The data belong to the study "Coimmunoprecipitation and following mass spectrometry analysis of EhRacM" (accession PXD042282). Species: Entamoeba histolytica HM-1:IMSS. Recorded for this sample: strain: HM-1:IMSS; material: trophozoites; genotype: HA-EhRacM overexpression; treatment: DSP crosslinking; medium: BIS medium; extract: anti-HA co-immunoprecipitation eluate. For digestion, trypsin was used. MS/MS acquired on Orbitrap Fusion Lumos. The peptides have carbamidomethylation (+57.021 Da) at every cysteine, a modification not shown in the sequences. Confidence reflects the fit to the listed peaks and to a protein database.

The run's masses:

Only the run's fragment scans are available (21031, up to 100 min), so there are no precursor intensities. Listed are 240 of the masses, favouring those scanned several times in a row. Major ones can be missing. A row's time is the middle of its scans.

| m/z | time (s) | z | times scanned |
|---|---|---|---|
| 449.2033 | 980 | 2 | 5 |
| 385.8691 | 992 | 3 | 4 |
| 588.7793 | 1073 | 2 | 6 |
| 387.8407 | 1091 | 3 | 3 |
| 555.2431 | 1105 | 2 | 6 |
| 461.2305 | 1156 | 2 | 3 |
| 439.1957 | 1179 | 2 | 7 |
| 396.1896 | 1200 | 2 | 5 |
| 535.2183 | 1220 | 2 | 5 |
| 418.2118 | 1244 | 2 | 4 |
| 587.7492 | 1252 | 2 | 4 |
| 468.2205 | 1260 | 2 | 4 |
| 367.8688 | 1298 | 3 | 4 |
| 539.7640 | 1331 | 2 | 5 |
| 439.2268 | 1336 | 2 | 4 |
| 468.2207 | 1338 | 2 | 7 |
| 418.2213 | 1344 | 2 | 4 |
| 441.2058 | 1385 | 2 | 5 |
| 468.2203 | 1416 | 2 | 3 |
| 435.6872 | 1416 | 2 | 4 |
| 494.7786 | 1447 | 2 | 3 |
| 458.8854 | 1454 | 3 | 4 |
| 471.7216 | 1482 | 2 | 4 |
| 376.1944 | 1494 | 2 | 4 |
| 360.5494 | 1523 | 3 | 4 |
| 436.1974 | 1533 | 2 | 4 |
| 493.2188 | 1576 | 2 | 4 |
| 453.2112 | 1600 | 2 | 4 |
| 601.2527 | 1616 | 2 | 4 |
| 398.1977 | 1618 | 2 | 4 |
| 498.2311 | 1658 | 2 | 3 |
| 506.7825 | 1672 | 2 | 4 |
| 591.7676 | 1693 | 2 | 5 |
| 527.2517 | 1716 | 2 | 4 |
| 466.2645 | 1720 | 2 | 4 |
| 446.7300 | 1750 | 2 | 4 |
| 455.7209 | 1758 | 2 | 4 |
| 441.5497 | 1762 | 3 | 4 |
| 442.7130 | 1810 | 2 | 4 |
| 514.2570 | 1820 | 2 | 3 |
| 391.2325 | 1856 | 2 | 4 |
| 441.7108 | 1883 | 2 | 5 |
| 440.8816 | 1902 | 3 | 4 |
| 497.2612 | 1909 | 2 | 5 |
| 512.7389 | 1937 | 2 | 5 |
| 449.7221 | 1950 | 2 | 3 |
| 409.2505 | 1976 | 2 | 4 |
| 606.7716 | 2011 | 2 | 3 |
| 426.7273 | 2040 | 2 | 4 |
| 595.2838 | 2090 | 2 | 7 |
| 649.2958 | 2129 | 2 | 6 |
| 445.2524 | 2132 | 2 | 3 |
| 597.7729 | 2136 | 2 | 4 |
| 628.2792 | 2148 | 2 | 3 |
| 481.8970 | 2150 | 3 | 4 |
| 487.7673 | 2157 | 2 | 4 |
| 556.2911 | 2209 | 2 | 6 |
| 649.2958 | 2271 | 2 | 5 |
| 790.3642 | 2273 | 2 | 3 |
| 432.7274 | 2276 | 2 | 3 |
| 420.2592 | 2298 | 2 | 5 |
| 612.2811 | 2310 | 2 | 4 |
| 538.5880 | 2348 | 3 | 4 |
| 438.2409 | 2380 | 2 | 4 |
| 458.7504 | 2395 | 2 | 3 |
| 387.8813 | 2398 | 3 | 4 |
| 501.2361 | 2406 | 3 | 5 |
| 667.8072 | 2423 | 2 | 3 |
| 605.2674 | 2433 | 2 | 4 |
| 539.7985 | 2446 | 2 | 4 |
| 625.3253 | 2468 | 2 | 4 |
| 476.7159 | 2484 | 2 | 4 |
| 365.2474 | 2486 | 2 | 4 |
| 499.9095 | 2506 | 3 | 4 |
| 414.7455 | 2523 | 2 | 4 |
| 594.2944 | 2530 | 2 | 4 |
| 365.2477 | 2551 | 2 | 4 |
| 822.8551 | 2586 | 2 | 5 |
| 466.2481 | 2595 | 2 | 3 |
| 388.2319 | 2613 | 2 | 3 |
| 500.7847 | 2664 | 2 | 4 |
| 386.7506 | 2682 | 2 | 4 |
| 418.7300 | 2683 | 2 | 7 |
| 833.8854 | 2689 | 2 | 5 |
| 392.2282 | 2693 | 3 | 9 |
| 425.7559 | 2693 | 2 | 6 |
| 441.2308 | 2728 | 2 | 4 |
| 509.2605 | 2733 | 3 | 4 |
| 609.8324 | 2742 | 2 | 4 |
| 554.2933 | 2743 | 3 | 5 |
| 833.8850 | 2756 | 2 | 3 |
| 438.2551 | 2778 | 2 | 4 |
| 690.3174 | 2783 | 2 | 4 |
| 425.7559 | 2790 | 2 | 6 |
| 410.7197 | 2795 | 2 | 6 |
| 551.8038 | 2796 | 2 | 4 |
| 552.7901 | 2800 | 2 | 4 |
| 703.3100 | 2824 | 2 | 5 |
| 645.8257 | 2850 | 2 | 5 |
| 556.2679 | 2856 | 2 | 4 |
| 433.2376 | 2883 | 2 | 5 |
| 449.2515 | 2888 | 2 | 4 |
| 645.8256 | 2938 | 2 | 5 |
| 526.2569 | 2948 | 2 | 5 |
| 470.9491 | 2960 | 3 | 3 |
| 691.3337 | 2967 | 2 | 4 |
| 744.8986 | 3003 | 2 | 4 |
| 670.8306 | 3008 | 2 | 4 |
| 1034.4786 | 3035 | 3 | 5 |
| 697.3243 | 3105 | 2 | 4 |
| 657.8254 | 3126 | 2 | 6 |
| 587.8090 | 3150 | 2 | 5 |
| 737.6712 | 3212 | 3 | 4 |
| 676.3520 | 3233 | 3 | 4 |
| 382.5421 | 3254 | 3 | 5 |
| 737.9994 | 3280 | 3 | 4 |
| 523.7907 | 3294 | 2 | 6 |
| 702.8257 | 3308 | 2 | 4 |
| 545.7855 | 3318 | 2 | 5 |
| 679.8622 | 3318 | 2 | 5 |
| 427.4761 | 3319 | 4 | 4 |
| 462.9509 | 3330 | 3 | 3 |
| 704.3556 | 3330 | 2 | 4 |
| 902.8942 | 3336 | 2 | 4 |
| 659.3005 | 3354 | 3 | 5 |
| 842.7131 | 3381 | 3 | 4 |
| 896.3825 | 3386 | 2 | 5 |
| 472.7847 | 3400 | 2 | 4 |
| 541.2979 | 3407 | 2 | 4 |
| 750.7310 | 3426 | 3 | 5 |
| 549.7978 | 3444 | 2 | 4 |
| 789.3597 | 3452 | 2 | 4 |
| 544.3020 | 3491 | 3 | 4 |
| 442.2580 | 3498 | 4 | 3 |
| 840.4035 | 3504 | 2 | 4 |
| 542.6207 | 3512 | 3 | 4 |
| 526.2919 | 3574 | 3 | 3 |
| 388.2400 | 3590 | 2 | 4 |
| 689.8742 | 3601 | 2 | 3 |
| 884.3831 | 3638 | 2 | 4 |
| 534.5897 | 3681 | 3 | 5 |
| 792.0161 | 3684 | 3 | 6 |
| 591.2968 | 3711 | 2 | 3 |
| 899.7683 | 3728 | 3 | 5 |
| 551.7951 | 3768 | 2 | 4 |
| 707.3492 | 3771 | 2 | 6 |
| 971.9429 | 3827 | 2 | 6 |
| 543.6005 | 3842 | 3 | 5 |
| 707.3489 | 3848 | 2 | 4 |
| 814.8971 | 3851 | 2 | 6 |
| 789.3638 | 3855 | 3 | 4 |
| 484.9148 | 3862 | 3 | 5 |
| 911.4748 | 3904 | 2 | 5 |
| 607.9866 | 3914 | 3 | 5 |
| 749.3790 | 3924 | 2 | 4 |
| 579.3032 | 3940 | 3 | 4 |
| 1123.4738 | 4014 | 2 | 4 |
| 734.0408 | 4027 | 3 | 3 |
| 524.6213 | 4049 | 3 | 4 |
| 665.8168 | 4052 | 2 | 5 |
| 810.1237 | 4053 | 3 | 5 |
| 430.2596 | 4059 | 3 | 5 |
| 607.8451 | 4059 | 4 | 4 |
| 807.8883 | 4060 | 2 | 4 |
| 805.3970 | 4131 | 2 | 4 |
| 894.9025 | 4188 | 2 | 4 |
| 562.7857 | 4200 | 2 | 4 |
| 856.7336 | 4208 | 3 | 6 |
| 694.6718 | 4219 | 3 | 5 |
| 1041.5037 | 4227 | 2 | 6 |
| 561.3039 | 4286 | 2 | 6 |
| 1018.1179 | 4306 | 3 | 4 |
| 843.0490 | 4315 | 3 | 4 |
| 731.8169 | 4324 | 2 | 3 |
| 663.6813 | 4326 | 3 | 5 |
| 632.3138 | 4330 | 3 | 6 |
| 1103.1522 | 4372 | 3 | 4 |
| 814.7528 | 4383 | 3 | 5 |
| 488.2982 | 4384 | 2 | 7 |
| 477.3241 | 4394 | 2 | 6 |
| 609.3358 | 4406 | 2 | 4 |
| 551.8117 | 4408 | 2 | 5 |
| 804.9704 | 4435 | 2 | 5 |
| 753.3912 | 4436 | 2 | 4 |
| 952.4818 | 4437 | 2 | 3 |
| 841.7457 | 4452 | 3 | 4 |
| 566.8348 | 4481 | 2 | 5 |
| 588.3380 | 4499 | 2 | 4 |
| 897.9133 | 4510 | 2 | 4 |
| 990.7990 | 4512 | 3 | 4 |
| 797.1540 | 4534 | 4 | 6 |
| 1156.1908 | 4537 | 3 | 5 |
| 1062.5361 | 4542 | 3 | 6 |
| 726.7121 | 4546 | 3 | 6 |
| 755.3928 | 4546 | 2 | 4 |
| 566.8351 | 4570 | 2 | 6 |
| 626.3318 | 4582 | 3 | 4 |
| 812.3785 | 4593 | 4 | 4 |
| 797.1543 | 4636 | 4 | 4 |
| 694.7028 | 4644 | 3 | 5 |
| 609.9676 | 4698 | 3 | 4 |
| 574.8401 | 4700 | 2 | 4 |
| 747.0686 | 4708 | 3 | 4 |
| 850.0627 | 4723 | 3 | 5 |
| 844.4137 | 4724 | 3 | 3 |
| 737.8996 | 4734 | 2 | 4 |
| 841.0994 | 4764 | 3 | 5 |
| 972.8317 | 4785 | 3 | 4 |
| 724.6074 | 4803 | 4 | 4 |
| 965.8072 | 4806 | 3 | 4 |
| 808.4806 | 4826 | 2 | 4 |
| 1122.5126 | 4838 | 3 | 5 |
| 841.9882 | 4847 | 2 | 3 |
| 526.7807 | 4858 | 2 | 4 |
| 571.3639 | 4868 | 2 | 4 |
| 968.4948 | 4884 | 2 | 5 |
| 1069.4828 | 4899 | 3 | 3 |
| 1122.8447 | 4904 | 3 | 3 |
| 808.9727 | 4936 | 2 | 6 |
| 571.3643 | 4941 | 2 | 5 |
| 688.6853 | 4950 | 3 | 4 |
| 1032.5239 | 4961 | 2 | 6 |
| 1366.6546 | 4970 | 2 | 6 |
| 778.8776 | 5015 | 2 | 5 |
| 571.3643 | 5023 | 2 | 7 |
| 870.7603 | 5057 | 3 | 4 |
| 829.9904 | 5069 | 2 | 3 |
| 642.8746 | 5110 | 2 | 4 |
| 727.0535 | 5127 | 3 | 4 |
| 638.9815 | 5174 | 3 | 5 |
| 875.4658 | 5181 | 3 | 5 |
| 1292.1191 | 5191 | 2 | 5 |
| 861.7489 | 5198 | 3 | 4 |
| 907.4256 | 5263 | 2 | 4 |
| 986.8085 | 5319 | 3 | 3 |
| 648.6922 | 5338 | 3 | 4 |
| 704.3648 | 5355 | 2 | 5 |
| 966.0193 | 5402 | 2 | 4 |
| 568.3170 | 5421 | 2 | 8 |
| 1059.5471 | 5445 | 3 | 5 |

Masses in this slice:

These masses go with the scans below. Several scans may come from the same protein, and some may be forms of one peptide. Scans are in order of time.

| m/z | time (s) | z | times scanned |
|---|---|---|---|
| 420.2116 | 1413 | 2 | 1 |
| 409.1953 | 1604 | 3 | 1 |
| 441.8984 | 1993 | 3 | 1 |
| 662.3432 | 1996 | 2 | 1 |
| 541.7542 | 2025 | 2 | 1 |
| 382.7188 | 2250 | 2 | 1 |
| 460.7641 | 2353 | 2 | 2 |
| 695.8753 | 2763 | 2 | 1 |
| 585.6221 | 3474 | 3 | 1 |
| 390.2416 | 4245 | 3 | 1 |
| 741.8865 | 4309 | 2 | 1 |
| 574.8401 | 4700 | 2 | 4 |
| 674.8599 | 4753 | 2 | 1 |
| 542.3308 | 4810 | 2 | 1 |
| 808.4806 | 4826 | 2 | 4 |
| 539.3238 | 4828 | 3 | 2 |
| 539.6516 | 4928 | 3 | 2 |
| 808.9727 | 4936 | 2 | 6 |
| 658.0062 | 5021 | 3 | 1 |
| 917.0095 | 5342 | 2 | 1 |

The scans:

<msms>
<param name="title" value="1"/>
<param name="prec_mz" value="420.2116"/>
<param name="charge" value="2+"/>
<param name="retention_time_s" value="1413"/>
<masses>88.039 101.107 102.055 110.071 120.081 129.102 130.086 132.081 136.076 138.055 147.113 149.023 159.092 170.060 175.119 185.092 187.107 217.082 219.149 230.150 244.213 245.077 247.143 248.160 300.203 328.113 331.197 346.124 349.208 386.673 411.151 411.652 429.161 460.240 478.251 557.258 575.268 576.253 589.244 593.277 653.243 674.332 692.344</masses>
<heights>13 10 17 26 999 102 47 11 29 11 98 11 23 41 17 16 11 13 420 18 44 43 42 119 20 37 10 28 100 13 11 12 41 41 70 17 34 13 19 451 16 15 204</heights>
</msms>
Labelled peaks: 120.081: immonium F, 593.277: y5, 219.149: a2, 692.344: y6, 248.160: y2, 129.102: y1-H2O, 349.208: y3, 147.113: y1, 478.251: y4, 130.086: y1-NH3, 245.077: int DE, 247.143: b2, 460.240: y4-H2O, 328.113: int DET-H2O, 575.268: y5-H2O, 346.124: int DET, 230.150: y2-H2O, 102.055: immonium E, 674.332: y6-H2O, 88.039: immonium D, 217.082: int DE-CO, 576.253: y5-NH3, 101.107: immonium K, 331.197: y3-H2O
Possible sequences:
1. FVDETTK (confidence 99%)
Source protein: 40S ribosomal protein S16, putative (EHI_160990, C4M2R7)

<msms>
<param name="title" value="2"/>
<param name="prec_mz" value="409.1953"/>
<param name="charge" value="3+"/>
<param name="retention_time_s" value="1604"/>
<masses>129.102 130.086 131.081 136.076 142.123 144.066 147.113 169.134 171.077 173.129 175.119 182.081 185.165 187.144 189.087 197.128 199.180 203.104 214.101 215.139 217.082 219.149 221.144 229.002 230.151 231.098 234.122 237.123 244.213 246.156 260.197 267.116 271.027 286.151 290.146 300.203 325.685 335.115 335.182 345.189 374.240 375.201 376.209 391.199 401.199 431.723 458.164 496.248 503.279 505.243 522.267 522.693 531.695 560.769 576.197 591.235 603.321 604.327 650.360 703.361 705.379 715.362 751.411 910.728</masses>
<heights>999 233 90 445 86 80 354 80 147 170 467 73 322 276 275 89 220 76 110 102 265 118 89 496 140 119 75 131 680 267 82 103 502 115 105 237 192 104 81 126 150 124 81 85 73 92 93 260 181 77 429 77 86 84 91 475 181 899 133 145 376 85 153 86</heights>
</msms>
Labelled peaks: 175.119: y1, 522.267: y4, 189.087: a2, 246.156: y2, 217.082: b2, 496.248: y8-H2O++, 325.685: y5++, 751.411: y6, 650.360: y5, 375.201: y3, 431.723: y7-H2O++, 560.769: y9-H2O++, 376.209: y6++
Possible sequences:
1. SEEETKFEAR (confidence 99%)
Source protein: Ran GTPase-activating protein, putative (EHI_185290, C4M3Z7)
Probably mixed in: LTTEGGIK, charge 2, m/z 409.73; its peaks: 147.113: y1, 215.139: b2, 260.197: y2, 374.240: y4, 503.279: y5, 604.327: y6, 705.379: y7

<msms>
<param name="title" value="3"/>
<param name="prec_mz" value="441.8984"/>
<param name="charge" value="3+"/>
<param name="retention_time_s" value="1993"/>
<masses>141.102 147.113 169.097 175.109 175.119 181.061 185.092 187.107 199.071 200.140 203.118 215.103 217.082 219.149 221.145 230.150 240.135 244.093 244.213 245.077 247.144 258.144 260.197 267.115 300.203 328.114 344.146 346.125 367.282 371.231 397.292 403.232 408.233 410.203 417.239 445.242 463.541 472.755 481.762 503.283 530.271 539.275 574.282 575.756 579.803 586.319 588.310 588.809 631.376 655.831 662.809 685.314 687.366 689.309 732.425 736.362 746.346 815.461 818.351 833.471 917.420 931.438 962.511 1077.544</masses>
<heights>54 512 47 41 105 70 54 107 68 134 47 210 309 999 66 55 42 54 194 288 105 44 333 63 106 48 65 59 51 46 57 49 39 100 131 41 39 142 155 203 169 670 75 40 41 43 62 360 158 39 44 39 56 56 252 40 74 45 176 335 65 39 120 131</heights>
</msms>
Compared with scan 1, the neutral mass is about 484.26 Da heavier. Recurring here: that scan's b2 and y1. Shifted by that mass: that scan's y2 to 732.425 (y6 here), y3 to 833.471 (y7 here), y4 to 962.511 (y8 here), y5 to 1077.544 (y9 here).
Labelled peaks: 219.149: a2, 539.275: y9++, 147.113: y1, 588.809: y10++, 833.471: y7, 260.197: y2, 217.082: int DE-CO, 245.077: int DE, 732.425: y6, 215.103: int VD, 503.283: y4, 530.271: y9-H2O++, 631.376: y5, 481.762: y8++, 472.755: y8-H2O++, 1077.544: y9, 417.239: y7++, 962.511: y8, 187.107: int VD-CO, 247.144: b2, 344.146: int VDE, 346.125: int DET, 230.150: int TK, 244.093: int NE, 328.114: int DET-H2O, 371.231: y3-H2O, 815.461: y7-H2O, 579.803: y10-H2O++, 445.242: int TTKN, 408.233: y7-H2O++
Possible sequences:
1. FVDETTKNELK (confidence 99%)
Source protein: 40S ribosomal protein S16, putative (EHI_160990, C4M2R7)

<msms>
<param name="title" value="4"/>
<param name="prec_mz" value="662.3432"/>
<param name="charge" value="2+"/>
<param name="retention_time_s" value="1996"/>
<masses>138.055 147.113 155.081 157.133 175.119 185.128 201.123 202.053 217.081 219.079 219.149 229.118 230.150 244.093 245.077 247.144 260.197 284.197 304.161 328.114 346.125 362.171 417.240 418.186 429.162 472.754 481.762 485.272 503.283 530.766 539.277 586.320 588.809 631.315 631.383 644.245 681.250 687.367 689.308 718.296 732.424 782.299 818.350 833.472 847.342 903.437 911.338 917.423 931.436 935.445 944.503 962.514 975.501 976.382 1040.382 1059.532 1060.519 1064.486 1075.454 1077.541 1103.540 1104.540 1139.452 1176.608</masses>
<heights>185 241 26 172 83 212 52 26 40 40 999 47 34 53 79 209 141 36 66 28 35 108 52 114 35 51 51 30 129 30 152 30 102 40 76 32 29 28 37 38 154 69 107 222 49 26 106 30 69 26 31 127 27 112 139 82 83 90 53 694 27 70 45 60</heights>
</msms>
Same neutral mass as scan 3, in a different charge state and at about the same time. Recurring here: scan 3's y6, y7, y7++, y8, y8++, y9, y9++ and y10++.
Labelled peaks: 219.149: a2, 1077.541: y9, 147.113: y1, 833.472: y7, 247.144: b2, 732.424: y6, 539.277: y9++, 260.197: y2, 503.283: y4, 962.514: y8, 362.171: b3, 588.809: y10++, 1064.486: b9, 1060.519: y9-NH3, 1059.532: y9-H2O, 245.077: int DE, 631.383: y5, 1176.608: y10, 244.093: int NE, 417.240: y7++, 481.762: y8++, 472.754: y8-H2O++, 217.081: int DE-CO, 346.125: int DET, 230.150: int TK, 944.503: y8-H2O, 530.766: y9-NH3++, 485.272: y4-H2O, 328.114: int DET-H2O, 935.445: b8
Possible sequences:
1. FVDETTKNELK (confidence 99%)
Source protein: 40S ribosomal protein S16, putative (EHI_160990, C4M2R7)
Probably mixed in: ALVEETDM(+15.99)DER, charge 2, m/z 662.29; its peaks: 175.119: y1, 185.128: b2, 284.197: b3, 304.161: y2, 681.250: y5, 782.299: y6, 911.338: y7, 1040.382: y8, 1139.452: y9

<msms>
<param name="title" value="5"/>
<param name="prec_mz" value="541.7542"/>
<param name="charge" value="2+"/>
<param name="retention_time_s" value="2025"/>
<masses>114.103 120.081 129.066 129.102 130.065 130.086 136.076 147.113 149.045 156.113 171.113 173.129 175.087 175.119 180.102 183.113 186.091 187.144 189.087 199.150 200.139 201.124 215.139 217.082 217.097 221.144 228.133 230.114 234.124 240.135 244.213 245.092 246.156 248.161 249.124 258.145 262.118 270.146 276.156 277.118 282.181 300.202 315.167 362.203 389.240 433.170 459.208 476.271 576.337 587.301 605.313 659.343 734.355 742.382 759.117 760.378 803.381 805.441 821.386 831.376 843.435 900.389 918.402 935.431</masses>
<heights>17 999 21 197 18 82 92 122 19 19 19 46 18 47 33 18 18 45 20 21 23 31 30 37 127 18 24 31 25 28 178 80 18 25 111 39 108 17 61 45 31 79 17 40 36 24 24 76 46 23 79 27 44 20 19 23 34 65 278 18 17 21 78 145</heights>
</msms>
Labelled peaks: 120.081: immonium F, 821.386: y7, 129.102: y1-H2O, 935.431: y8, 147.113: y1, 262.118: b2, 130.086: y1-NH3, 245.092: b2-NH3, 605.313: y5, 476.271: y4, 276.156: y2, 173.129: int SL-CO, 734.355: y6, 258.145: y2-H2O, 217.082: int SE, 389.240: y3, 803.381: y7-H2O, 201.124: int SL, 234.124: a2, 459.208: int EESL, 587.301: y5-H2O, 189.087: int SE-CO, 183.113: int SL-H2O
Possible sequences:
1. FNSEESLEK (confidence 99%)
Source protein: Rho-GAP domain-containing protein (EHI_136460, C4M2B5)

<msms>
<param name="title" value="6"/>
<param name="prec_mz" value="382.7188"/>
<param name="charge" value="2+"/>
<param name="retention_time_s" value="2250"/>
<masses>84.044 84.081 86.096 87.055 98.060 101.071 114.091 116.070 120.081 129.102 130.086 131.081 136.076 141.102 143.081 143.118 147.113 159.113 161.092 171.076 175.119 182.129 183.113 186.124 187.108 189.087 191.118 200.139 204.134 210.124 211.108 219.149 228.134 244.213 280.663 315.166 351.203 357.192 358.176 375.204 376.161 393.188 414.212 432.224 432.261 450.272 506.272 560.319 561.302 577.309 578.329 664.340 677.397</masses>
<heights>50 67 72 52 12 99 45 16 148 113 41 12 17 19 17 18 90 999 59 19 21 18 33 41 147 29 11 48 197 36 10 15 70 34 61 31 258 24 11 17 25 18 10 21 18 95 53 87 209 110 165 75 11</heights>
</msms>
Labelled peaks: 159.113: a2, 351.203: y3, 561.302: b5, 204.134: y2, 578.329: y5, 120.081: immonium F, 187.108: b2, 129.102: y1-H2O, 101.071: immonium Q, 450.272: y4, 147.113: y1, 228.134: int VQ, 84.081: immonium K-NH3, 84.044: immonium Q-NH3, 200.139: int VQ-CO, 130.086: y1-NH3, 186.124: y2-H2O, 315.166: b3, 432.224: int QVFG, 432.261: y4-H2O, 375.204: int QVF, 677.397: y6
Possible sequences:
1. SVQVFGK (confidence 99%)
Source protein: 40S ribosomal protein S16, putative (EHI_160990, C4M2R7)

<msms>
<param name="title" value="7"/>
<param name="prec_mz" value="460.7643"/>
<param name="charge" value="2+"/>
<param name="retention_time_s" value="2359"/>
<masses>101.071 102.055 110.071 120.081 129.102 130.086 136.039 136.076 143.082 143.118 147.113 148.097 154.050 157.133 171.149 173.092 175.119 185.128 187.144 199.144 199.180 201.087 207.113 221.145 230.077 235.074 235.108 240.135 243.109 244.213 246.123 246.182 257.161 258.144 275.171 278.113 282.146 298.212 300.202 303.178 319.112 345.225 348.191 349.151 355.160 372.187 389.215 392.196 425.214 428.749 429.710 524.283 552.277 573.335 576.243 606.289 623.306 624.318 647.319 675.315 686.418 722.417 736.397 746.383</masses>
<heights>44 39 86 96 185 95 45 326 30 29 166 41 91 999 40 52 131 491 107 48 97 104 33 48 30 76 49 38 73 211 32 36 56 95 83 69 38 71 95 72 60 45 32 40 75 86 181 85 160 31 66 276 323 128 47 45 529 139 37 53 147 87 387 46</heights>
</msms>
Labelled peaks: 157.133: a2, 185.128: b2, 736.397: y6, 136.076: immonium Y, 552.277: y4, 129.102: y1-H2O, 389.215: y3, 147.113: y1, 130.086: y1-NH3, 258.144: y2-NH3, 372.187: y3-NH3, 275.171: y2, 243.109: int NQ, 298.212: b3, 278.113: int YN, 257.161: y2-H2O, 235.108: int AY, 606.289: y5-NH3, 101.071: immonium Q, 349.151: int AYN, 207.113: int AY-CO, 348.191: int IAY
Possible sequences:
1. ALIAYNQK (confidence 99%)
Source protein: 40S ribosomal protein S16, putative (EHI_160990, C4M2R7)

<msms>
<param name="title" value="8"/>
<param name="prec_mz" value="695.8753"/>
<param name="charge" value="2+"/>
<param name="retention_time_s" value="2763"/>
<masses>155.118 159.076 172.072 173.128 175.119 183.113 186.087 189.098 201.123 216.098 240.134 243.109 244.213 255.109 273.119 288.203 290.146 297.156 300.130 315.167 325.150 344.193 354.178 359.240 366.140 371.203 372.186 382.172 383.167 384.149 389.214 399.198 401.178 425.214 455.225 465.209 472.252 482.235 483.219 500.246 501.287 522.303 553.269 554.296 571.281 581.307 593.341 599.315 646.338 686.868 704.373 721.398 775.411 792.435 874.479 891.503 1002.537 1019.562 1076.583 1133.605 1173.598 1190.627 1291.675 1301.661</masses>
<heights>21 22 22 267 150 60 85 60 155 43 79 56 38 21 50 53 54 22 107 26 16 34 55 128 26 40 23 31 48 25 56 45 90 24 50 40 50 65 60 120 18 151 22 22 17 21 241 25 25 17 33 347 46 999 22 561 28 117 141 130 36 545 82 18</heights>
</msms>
Labelled peaks: 792.435: y7, 891.503: y8, 1190.627: y12, 721.398: y6, 173.128: a2, 593.341: y5, 201.123: b2, 522.303: y4, 175.119: y1, 1076.583: y10, 1133.605: y11, 359.240: y3, 500.246: b6, 1019.562: y9, 300.130: int GGGQ, 186.087: int GQ, 1291.675: y13, 240.134: b3-H2O, 482.235: b6-H2O, 483.219: b6-NH3, 183.113: b2-H2O, 243.109: int GGQ, 354.178: b5-H2O, 288.203: y2, 472.252: a6, 273.119: int TGGG, 775.411: y7-NH3, 216.098: int TGG, 1173.598: y12-NH3, 344.193: a5, 704.373: y6-NH3, 1002.537: y9-NH3, 315.167: b4, 646.338: y13++, 599.315: b7, 372.186: b5, 874.479: y8-NH3, 297.156: b4-H2O, 172.072: int GGG, 159.076: int TG, 581.307: b7-H2O, 686.868: prec-H2O++
Possible sequences:
1. VTGGGQVAQAYAIR (confidence 99%)
Source protein: 40S ribosomal protein S16, putative (EHI_160990, C4M2R7)

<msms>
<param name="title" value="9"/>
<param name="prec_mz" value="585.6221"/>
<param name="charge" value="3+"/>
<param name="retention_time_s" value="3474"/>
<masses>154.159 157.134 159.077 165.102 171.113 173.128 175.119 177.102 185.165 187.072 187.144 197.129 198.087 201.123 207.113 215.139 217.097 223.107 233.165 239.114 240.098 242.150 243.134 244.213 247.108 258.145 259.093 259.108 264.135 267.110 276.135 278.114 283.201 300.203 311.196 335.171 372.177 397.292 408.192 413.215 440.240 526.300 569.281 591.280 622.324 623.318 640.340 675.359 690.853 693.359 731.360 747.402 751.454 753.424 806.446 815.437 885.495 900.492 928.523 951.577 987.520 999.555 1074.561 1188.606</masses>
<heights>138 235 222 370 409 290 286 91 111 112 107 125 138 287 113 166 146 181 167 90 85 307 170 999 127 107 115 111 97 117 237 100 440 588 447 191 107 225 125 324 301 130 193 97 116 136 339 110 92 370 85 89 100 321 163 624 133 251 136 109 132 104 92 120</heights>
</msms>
Labelled peaks: 640.340: y5, 413.215: y3, 753.424: y6, 900.492: y7, 276.135: b2, 623.318: y5-NH3, 987.520: y8, 526.300: y4, 1188.606: y10, 622.324: y5-H2O, 207.113: y3++, 259.108: b2-NH3, 258.145: y2-H2O, 1074.561: y9, 731.360: b12-H2O++
Possible sequences:
1. FQQYNSSFLNLHEK (confidence 99%)
Source protein: Rho-GAP domain-containing protein (EHI_136460, C4M2B5)
Probably mixed in: GLAIGNNEIIR, charge 2, m/z 585.34; its peaks: 171.113: b2, 175.119: y1, 242.150: b3, 815.437: y7, 928.523: y8, 999.555: y9

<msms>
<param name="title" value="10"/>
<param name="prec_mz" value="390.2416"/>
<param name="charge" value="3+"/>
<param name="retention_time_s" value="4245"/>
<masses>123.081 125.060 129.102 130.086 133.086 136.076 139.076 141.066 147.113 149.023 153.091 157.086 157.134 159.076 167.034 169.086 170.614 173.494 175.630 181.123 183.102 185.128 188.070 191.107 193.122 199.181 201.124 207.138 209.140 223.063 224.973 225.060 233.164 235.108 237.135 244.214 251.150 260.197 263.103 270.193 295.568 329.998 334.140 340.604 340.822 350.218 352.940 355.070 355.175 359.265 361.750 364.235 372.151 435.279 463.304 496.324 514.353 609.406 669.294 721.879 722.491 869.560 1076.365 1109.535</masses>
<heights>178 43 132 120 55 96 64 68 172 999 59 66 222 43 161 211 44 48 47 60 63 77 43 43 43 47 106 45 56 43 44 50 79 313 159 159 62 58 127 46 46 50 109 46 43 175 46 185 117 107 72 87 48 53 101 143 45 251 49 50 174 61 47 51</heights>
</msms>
Labelled peaks: 609.406: y5, 157.134: a2, 350.218: int IHV, 722.491: y6, 147.113: y1, 496.324: y4, 129.102: y1-H2O, 130.086: y1-NH3, 334.140: int ADF, 359.265: y3, 463.304: int LIHV, 364.235: int LIH, 185.128: b2, 361.750: y6++, 869.560: y7, 260.197: y2
Possible sequences:
1. LADFLIHVIK (confidence 99%)
Source protein: Rho-GAP domain-containing protein (EHI_136460, C4M2B5)

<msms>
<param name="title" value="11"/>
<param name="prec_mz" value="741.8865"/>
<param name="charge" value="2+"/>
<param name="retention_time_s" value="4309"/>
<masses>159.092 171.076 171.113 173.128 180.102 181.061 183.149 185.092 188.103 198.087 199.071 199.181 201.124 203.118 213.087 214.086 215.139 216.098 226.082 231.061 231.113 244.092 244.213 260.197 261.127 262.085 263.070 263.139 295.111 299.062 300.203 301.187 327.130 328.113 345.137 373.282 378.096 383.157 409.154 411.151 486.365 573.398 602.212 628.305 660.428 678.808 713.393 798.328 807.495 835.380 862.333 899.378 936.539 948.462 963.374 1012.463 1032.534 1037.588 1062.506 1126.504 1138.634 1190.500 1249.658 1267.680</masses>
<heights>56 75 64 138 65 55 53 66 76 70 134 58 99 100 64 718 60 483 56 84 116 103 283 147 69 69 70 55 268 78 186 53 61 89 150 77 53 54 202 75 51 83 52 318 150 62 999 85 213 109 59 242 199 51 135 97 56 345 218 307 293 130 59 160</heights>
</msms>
Labelled peaks: 216.098: b2, 1037.588: y9, 1138.634: y10, 807.495: y7, 936.539: y8, 1267.680: y11, 345.137: b3, 660.428: y6, 260.197: y2, 199.071: b2-NH3, 328.113: b3-NH3, 573.398: y5, 373.282: y3, 188.103: a2, 198.087: b2-H2O, 327.130: b3-H2O, 1249.658: y11-H2O, 486.365: y4
Possible sequences:
1. TNETTEFSSLLLK (confidence 99%)
Source protein: Rho-GAP domain-containing protein (EHI_136460, C4M2B5)

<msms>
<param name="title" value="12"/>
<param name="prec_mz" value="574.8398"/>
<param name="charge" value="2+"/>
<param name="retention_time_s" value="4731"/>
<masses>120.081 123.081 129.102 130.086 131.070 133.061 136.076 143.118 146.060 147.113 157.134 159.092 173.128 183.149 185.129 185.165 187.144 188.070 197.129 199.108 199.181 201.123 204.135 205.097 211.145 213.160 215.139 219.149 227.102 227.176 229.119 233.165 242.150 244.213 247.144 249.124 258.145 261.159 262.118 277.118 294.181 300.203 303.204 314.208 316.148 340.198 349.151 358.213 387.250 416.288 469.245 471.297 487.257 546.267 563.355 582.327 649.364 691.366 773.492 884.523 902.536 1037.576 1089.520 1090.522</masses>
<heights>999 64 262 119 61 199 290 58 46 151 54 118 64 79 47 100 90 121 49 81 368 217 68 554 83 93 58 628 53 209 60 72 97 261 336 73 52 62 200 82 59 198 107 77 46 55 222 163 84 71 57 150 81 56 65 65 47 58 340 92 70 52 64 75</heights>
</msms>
Labelled peaks: 120.081: immonium F, 219.149: a2, 773.492: y7, 247.144: b2, 129.102: y1-H2O, 358.213: int PLF, 147.113: y1, 471.297: int PLFI, 130.086: y1-NH3, 303.204: y3, 884.523: y8-H2O, 387.250: y7++, 487.257: int FEPL, 416.288: y4, 902.536: y8, 204.135: y2, 563.355: y5
Possible sequences:
1. VFEPLFIVGK (confidence 99%)
Source protein: 40S ribosomal protein S16, putative (EHI_160990, C4M2R7)

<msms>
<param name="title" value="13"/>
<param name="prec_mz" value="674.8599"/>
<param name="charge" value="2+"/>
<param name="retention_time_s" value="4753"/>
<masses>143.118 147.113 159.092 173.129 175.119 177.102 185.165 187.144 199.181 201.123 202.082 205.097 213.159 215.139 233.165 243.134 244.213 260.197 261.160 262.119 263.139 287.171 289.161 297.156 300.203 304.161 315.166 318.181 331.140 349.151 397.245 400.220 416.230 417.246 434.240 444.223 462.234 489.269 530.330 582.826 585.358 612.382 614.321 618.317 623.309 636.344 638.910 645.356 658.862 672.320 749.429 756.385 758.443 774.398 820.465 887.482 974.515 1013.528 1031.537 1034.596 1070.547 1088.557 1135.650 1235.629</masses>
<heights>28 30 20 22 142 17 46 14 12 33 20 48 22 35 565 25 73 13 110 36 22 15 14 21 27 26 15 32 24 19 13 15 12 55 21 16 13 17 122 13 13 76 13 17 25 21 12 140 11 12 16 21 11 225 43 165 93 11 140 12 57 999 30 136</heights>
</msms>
Labelled peaks: 1088.557: y10, 233.165: a2, 774.398: y6, 887.482: y7, 175.119: y1, 1031.537: y9, 645.356: y5, 1235.629: y11, 530.330: y4, 261.160: b2, 974.515: y8, 1070.547: y10-H2O, 417.246: y3, 205.097: int FG, 262.119: int FGG, 215.139: int LE-CO, 201.123: int SL, 318.181: b3, 304.161: y2, 243.134: int LE, 173.129: int SL-CO, 434.240: a5, 756.385: y6-H2O, 202.082: int GGS, 349.151: int FGGS, 177.102: int FG-CO, 618.317: y11++, 444.223: b5-H2O, 315.166: int GGSL, 400.220: y3-NH3, 462.234: b5, 1013.528: y9-H2O
Possible sequences:
1. LFGGSLEDILER (confidence 99%)
Source protein: Rho-GAP domain-containing protein (EHI_136460, C4M2B5)

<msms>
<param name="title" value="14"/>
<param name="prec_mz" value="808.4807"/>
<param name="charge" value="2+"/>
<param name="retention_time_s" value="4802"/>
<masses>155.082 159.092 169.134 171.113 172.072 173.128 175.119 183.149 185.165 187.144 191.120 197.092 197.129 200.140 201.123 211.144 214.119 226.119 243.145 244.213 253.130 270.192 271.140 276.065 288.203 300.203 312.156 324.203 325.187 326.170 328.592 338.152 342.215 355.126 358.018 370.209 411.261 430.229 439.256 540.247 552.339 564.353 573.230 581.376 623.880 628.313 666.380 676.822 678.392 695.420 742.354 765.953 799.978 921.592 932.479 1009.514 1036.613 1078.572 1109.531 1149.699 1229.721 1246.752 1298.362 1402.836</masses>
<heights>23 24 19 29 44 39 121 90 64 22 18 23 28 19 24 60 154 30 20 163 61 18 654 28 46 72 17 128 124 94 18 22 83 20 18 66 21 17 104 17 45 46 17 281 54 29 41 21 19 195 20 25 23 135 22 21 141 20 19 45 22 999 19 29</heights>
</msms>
Labelled peaks: 1246.752: y11, 271.140: b3, 581.376: y5, 695.420: y6, 214.119: b2, 1036.613: y9, 921.592: y8, 325.187: int INP, 175.119: y1, 439.256: int PLDL, 326.170: int PLD, 183.149: int PL-CO, 342.215: a4, 370.209: b4, 253.130: b3-H2O, 211.144: int PL, 623.880: y11++, 288.203: y2, 564.353: y5-NH3, 552.339: int PLDLI, 1149.699: y10, 172.072: int NG, 666.380: int PLDLIN, 1402.836: y13, 197.129: int VP, 197.092: b2-NH3, 1229.721: y11-NH3, 243.145: a3, 678.392: y6-NH3, 169.134: int VP-CO, 270.192: y2-H2O
Possible sequences:
1. VNGVPLDLINPPVLR (confidence 99%)
Source protein: 40S ribosomal protein S16, putative (EHI_160990, C4M2R7)

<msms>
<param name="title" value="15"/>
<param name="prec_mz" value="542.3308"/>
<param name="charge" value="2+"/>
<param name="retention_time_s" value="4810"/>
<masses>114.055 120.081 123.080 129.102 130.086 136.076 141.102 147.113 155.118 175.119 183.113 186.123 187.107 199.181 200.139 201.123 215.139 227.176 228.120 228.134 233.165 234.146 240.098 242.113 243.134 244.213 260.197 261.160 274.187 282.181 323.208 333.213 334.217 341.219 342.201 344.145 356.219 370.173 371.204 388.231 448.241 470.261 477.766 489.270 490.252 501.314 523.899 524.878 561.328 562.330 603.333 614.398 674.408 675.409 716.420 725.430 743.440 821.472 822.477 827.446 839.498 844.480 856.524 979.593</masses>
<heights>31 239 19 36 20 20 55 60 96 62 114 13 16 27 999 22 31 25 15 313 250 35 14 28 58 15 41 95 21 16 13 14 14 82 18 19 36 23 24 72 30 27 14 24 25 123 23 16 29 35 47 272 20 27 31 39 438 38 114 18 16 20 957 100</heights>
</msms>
Labelled peaks: 200.139: a2, 856.524: y7, 743.440: y6, 228.134: b2, 614.398: y5, 501.314: y4, 341.219: b3, 388.231: y3, 175.119: y1, 243.134: int LE, 725.430: y6-H2O, 356.219: int ILE, 215.139: int LE-CO, 470.261: b4, 199.181: int IL-CO, 227.176: int IL, 371.204: y3-NH3, 274.187: y2, 839.498: y7-NH3, 323.208: b3-H2O
Possible sequences:
1. NILELLNVR (confidence 99%)
Source protein: Rho-GAP domain-containing protein (EHI_136460, C4M2B5)
Probably mixed in: FIFLIDVSK, charge 2, m/z 541.32; its peaks: 147.113: y1, 234.146: y2, 261.160: b2, 333.213: y3, 448.241: y4, 561.328: y5, 674.408: y6, 821.472: y7

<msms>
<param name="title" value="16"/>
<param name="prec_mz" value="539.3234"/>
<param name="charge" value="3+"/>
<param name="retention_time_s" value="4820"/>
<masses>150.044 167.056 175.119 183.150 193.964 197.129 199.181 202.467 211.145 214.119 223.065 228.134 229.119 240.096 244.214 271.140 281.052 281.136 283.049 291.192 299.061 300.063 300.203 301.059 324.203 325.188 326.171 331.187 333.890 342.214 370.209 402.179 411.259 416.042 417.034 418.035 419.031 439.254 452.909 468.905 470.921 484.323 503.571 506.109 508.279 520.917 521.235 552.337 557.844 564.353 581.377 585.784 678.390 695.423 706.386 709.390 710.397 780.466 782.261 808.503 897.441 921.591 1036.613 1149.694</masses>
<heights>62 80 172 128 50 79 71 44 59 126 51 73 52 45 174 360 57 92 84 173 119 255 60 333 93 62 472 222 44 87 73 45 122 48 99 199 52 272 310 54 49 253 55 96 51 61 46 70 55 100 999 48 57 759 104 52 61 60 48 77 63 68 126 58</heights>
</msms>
Same neutral mass as scan 14, in a different charge state and at about the same time. Recurring here: that scan's b3, b4, y1, y5, y6, y8, y9 and y10.
Labelled peaks: 581.377: y5, 695.423: y6, 326.171: int PLD, 271.140: b3, 439.254: int PLDL, 484.323: y4, 291.192: y5++, 175.119: y1, 183.150: int PL-CO, 1036.613: y9, 214.119: b2, 564.353: y5-NH3, 342.214: a4, 197.129: int VP, 808.503: y7, 370.209: b4, 228.134: int IN, 552.337: int PLDLI, 921.591: y8, 325.188: int INP, 211.145: int PL, 1149.694: y10, 678.390: y6-NH3, 229.119: int LD
Possible sequences:
1. VNGVPLDLINPPVLR (confidence 99%)
Source protein: 40S ribosomal protein S16, putative (EHI_160990, C4M2R7)

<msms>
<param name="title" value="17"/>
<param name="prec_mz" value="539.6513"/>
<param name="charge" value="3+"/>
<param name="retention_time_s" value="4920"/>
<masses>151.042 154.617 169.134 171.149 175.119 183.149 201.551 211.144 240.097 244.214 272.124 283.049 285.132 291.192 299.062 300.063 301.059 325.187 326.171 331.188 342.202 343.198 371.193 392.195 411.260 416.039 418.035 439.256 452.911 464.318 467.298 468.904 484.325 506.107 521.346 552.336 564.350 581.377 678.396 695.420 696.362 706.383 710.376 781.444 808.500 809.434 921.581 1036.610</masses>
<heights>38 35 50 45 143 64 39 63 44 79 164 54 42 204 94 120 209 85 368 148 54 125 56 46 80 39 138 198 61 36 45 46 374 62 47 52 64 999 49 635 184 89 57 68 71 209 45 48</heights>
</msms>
Relative to scan 16, this peptide measures about 0.98 Da heavier. The peaks in common include that scan's y1, y4, y5, y5++, y6, y7, y8 and y9. Moved by the same mass: scan 16's b3 to 272.124, b4 to 371.193.
Labelled peaks: 581.377: y5, 695.420: y6, 484.325: y4, 326.171: int PLD, 809.434: b8, 291.192: y5++, 439.256: int PLDL, 696.362: b7, 272.124: b3, 175.119: y1, 343.198: a4, 325.187: int INP, 808.500: y7, 781.444: a8, 564.350: y5-NH3, 183.149: int PL-CO, 211.144: int PL, 371.193: b4, 342.202: int LDL, 552.336: int PLDLI, 678.396: y6-NH3, 1036.610: y9, 467.298: y4-NH3, 921.581: y8
Possible sequences:
1. VN(+0.98)GVPLDLINPPVLR (confidence 95%)
Source protein: 40S ribosomal protein S16, putative (EHI_160990, C4M2R7)

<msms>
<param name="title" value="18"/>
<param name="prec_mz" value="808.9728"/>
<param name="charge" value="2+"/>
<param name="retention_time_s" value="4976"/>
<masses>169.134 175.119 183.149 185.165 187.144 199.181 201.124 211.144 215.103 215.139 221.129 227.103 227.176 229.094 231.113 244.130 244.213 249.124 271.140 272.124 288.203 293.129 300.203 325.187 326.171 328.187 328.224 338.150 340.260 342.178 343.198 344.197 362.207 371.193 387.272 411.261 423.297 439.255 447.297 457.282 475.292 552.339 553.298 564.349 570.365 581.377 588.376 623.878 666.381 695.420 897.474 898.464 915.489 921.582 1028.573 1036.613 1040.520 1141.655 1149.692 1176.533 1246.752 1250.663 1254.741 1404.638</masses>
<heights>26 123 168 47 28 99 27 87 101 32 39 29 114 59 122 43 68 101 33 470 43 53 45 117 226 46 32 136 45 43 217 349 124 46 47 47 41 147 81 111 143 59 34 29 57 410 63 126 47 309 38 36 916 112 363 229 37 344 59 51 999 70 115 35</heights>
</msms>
The same neutral mass as scan 17, at another charge. The peaks in common include scan 17's b3, b4, y1, y5, y6, y8 and y9.
Labelled peaks: 1246.752: y11, 272.124: b3, 581.377: y5, 695.420: y6, 1036.613: y9, 326.171: int PLD, 343.198: a4, 439.255: int PLDL, 623.878: y11++, 175.119: y1, 325.187: int INP, 921.582: y8, 215.103: b2, 1149.692: y10, 552.339: int PLDLI, 666.381: int PLDLIN, 387.272: y3, 371.193: b4, 288.203: y2, 244.130: a3, 564.349: y5-NH3
Possible sequences:
1. VN(+0.98)GVPLDLINPPVLR (confidence 98%)
Source protein: 40S ribosomal protein S16, putative (EHI_160990, C4M2R7)
Probably mixed in: FTIIILPTQSDVLR, charge 2, m/z 808.47; its peaks: 249.124: b2, 362.207: b3, 475.292: b4, 588.376: b5, 915.489: y8, 1028.573: y9, 1141.655: y10, 1254.741: y11

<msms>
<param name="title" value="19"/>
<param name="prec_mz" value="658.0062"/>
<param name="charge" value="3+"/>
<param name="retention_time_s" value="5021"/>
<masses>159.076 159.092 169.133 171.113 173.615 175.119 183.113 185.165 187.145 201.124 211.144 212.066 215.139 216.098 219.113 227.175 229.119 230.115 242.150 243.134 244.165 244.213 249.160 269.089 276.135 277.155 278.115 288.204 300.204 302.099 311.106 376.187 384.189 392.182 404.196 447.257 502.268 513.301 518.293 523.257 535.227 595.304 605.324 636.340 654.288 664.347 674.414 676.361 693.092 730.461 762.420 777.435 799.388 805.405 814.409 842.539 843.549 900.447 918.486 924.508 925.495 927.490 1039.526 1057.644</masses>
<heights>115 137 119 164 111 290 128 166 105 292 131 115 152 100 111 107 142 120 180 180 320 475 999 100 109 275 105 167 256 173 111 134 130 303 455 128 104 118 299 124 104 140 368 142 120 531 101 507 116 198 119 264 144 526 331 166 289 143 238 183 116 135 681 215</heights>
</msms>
Labelled peaks: 805.405: y8, 676.361: y7, 605.324: y6, 518.293: y5, 918.486: y9, 447.257: y4, 654.288: b5, 278.115: b2
Possible sequences:
1. YNTQFISSLLEASASNVK (confidence 90%)
Source protein: Uncharacterized protein (EHI_073310, C4LXJ6)

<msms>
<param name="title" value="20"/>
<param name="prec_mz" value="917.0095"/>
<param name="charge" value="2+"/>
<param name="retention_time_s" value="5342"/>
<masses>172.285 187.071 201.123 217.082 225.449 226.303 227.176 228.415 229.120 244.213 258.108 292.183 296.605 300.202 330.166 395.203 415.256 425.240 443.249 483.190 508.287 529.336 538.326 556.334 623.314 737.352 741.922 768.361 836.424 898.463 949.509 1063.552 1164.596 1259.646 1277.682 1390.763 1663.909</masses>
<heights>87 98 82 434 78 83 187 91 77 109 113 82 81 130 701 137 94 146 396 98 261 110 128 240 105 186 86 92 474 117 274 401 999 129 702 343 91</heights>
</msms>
Labelled peaks: 1164.596: y10, 1277.682: y11, 330.166: b3, 836.424: y7, 217.082: b2, 1063.552: y9, 443.249: b4, 1390.763: y12, 949.509: y8, 508.287: y4, 556.334: b5, 227.176: int IL, 737.352: y6, 425.240: b4-H2O, 395.203: y3, 538.326: b5-H2O, 623.314: y5, 415.256: a4, 201.123: int DI-CO, 229.120: int DI
Possible sequences:
1. SEILLLTNIVNDIGYR (confidence 99%)
Source protein: Rho-GAP domain-containing protein (EHI_136460, C4M2B5)

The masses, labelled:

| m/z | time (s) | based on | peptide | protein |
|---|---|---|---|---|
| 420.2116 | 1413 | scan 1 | FVDETTK | 40S ribosomal protein S16, putative (C4M2R7) |
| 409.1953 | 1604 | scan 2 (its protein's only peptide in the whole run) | SEEETKFEAR | Ran GTPase-activating protein, putative (C4M3Z7) (rests on one peptide) |
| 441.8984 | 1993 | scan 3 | FVDETTKNELK | 40S ribosomal protein S16, putative (C4M2R7) |
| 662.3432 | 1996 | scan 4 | FVDETTKNELK | 40S ribosomal protein S16, putative (C4M2R7) |
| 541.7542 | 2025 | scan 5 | FNSEESLEK | Rho-GAP domain-containing protein (C4M2B5) |
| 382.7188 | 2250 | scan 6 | SVQVFGK | 40S ribosomal protein S16, putative (C4M2R7) |
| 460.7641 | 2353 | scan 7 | ALIAYNQK | 40S ribosomal protein S16, putative (C4M2R7) |
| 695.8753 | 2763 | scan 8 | VTGGGQVAQAYAIR | 40S ribosomal protein S16, putative (C4M2R7) |
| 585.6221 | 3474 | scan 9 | FQQYNSSFLNLHEK | Rho-GAP domain-containing protein (C4M2B5) |
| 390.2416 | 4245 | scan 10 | LADFLIHVIK | Rho-GAP domain-containing protein (C4M2B5) |
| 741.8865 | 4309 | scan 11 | TNETTEFSSLLLK | Rho-GAP domain-containing protein (C4M2B5) |
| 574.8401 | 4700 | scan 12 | VFEPLFIVGK | 40S ribosomal protein S16, putative (C4M2R7) |
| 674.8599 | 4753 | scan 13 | LFGGSLEDILER | Rho-GAP domain-containing protein (C4M2B5) |
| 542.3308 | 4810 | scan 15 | NILELLNVR | Rho-GAP domain-containing protein (C4M2B5) |
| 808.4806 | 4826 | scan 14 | VNGVPLDLINPPVLR | 40S ribosomal protein S16, putative (C4M2R7) |
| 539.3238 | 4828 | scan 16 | VNGVPLDLINPPVLR | 40S ribosomal protein S16, putative (C4M2R7) |
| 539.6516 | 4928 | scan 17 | VN(+0.98)GVPLDLINPPVLR | 40S ribosomal protein S16, putative (C4M2R7) |
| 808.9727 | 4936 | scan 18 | VN(+0.98)GVPLDLINPPVLR | 40S ribosomal protein S16, putative (C4M2R7) |
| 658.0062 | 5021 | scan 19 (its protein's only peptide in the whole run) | YNTQFISSLLEASASNVK | Uncharacterized protein (C4LXJ6) (rests on one peptide) |
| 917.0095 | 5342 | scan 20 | SEILLLTNIVNDIGYR | Rho-GAP domain-containing protein (C4M2B5) |

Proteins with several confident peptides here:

- Scans 1, 3, 4, 6, 7, 8, 12, 14, 16, 17 and 18: 7 peptides of 40S ribosomal protein S16, putative (EHI_160990, C4M2R7). These scans cover residues 21-27, 46-60, 63-72, 84-97 and 103-121 of its 158 residues.
- Scans 5, 9, 10, 11, 13, 15 and 20: 7 peptides of Rho-GAP domain-containing protein (EHI_136460, C4M2B5). These scans cover residues 45-53, 83-107, 135-148, 339-351, 551-562 and 679-688 of its 756 residues.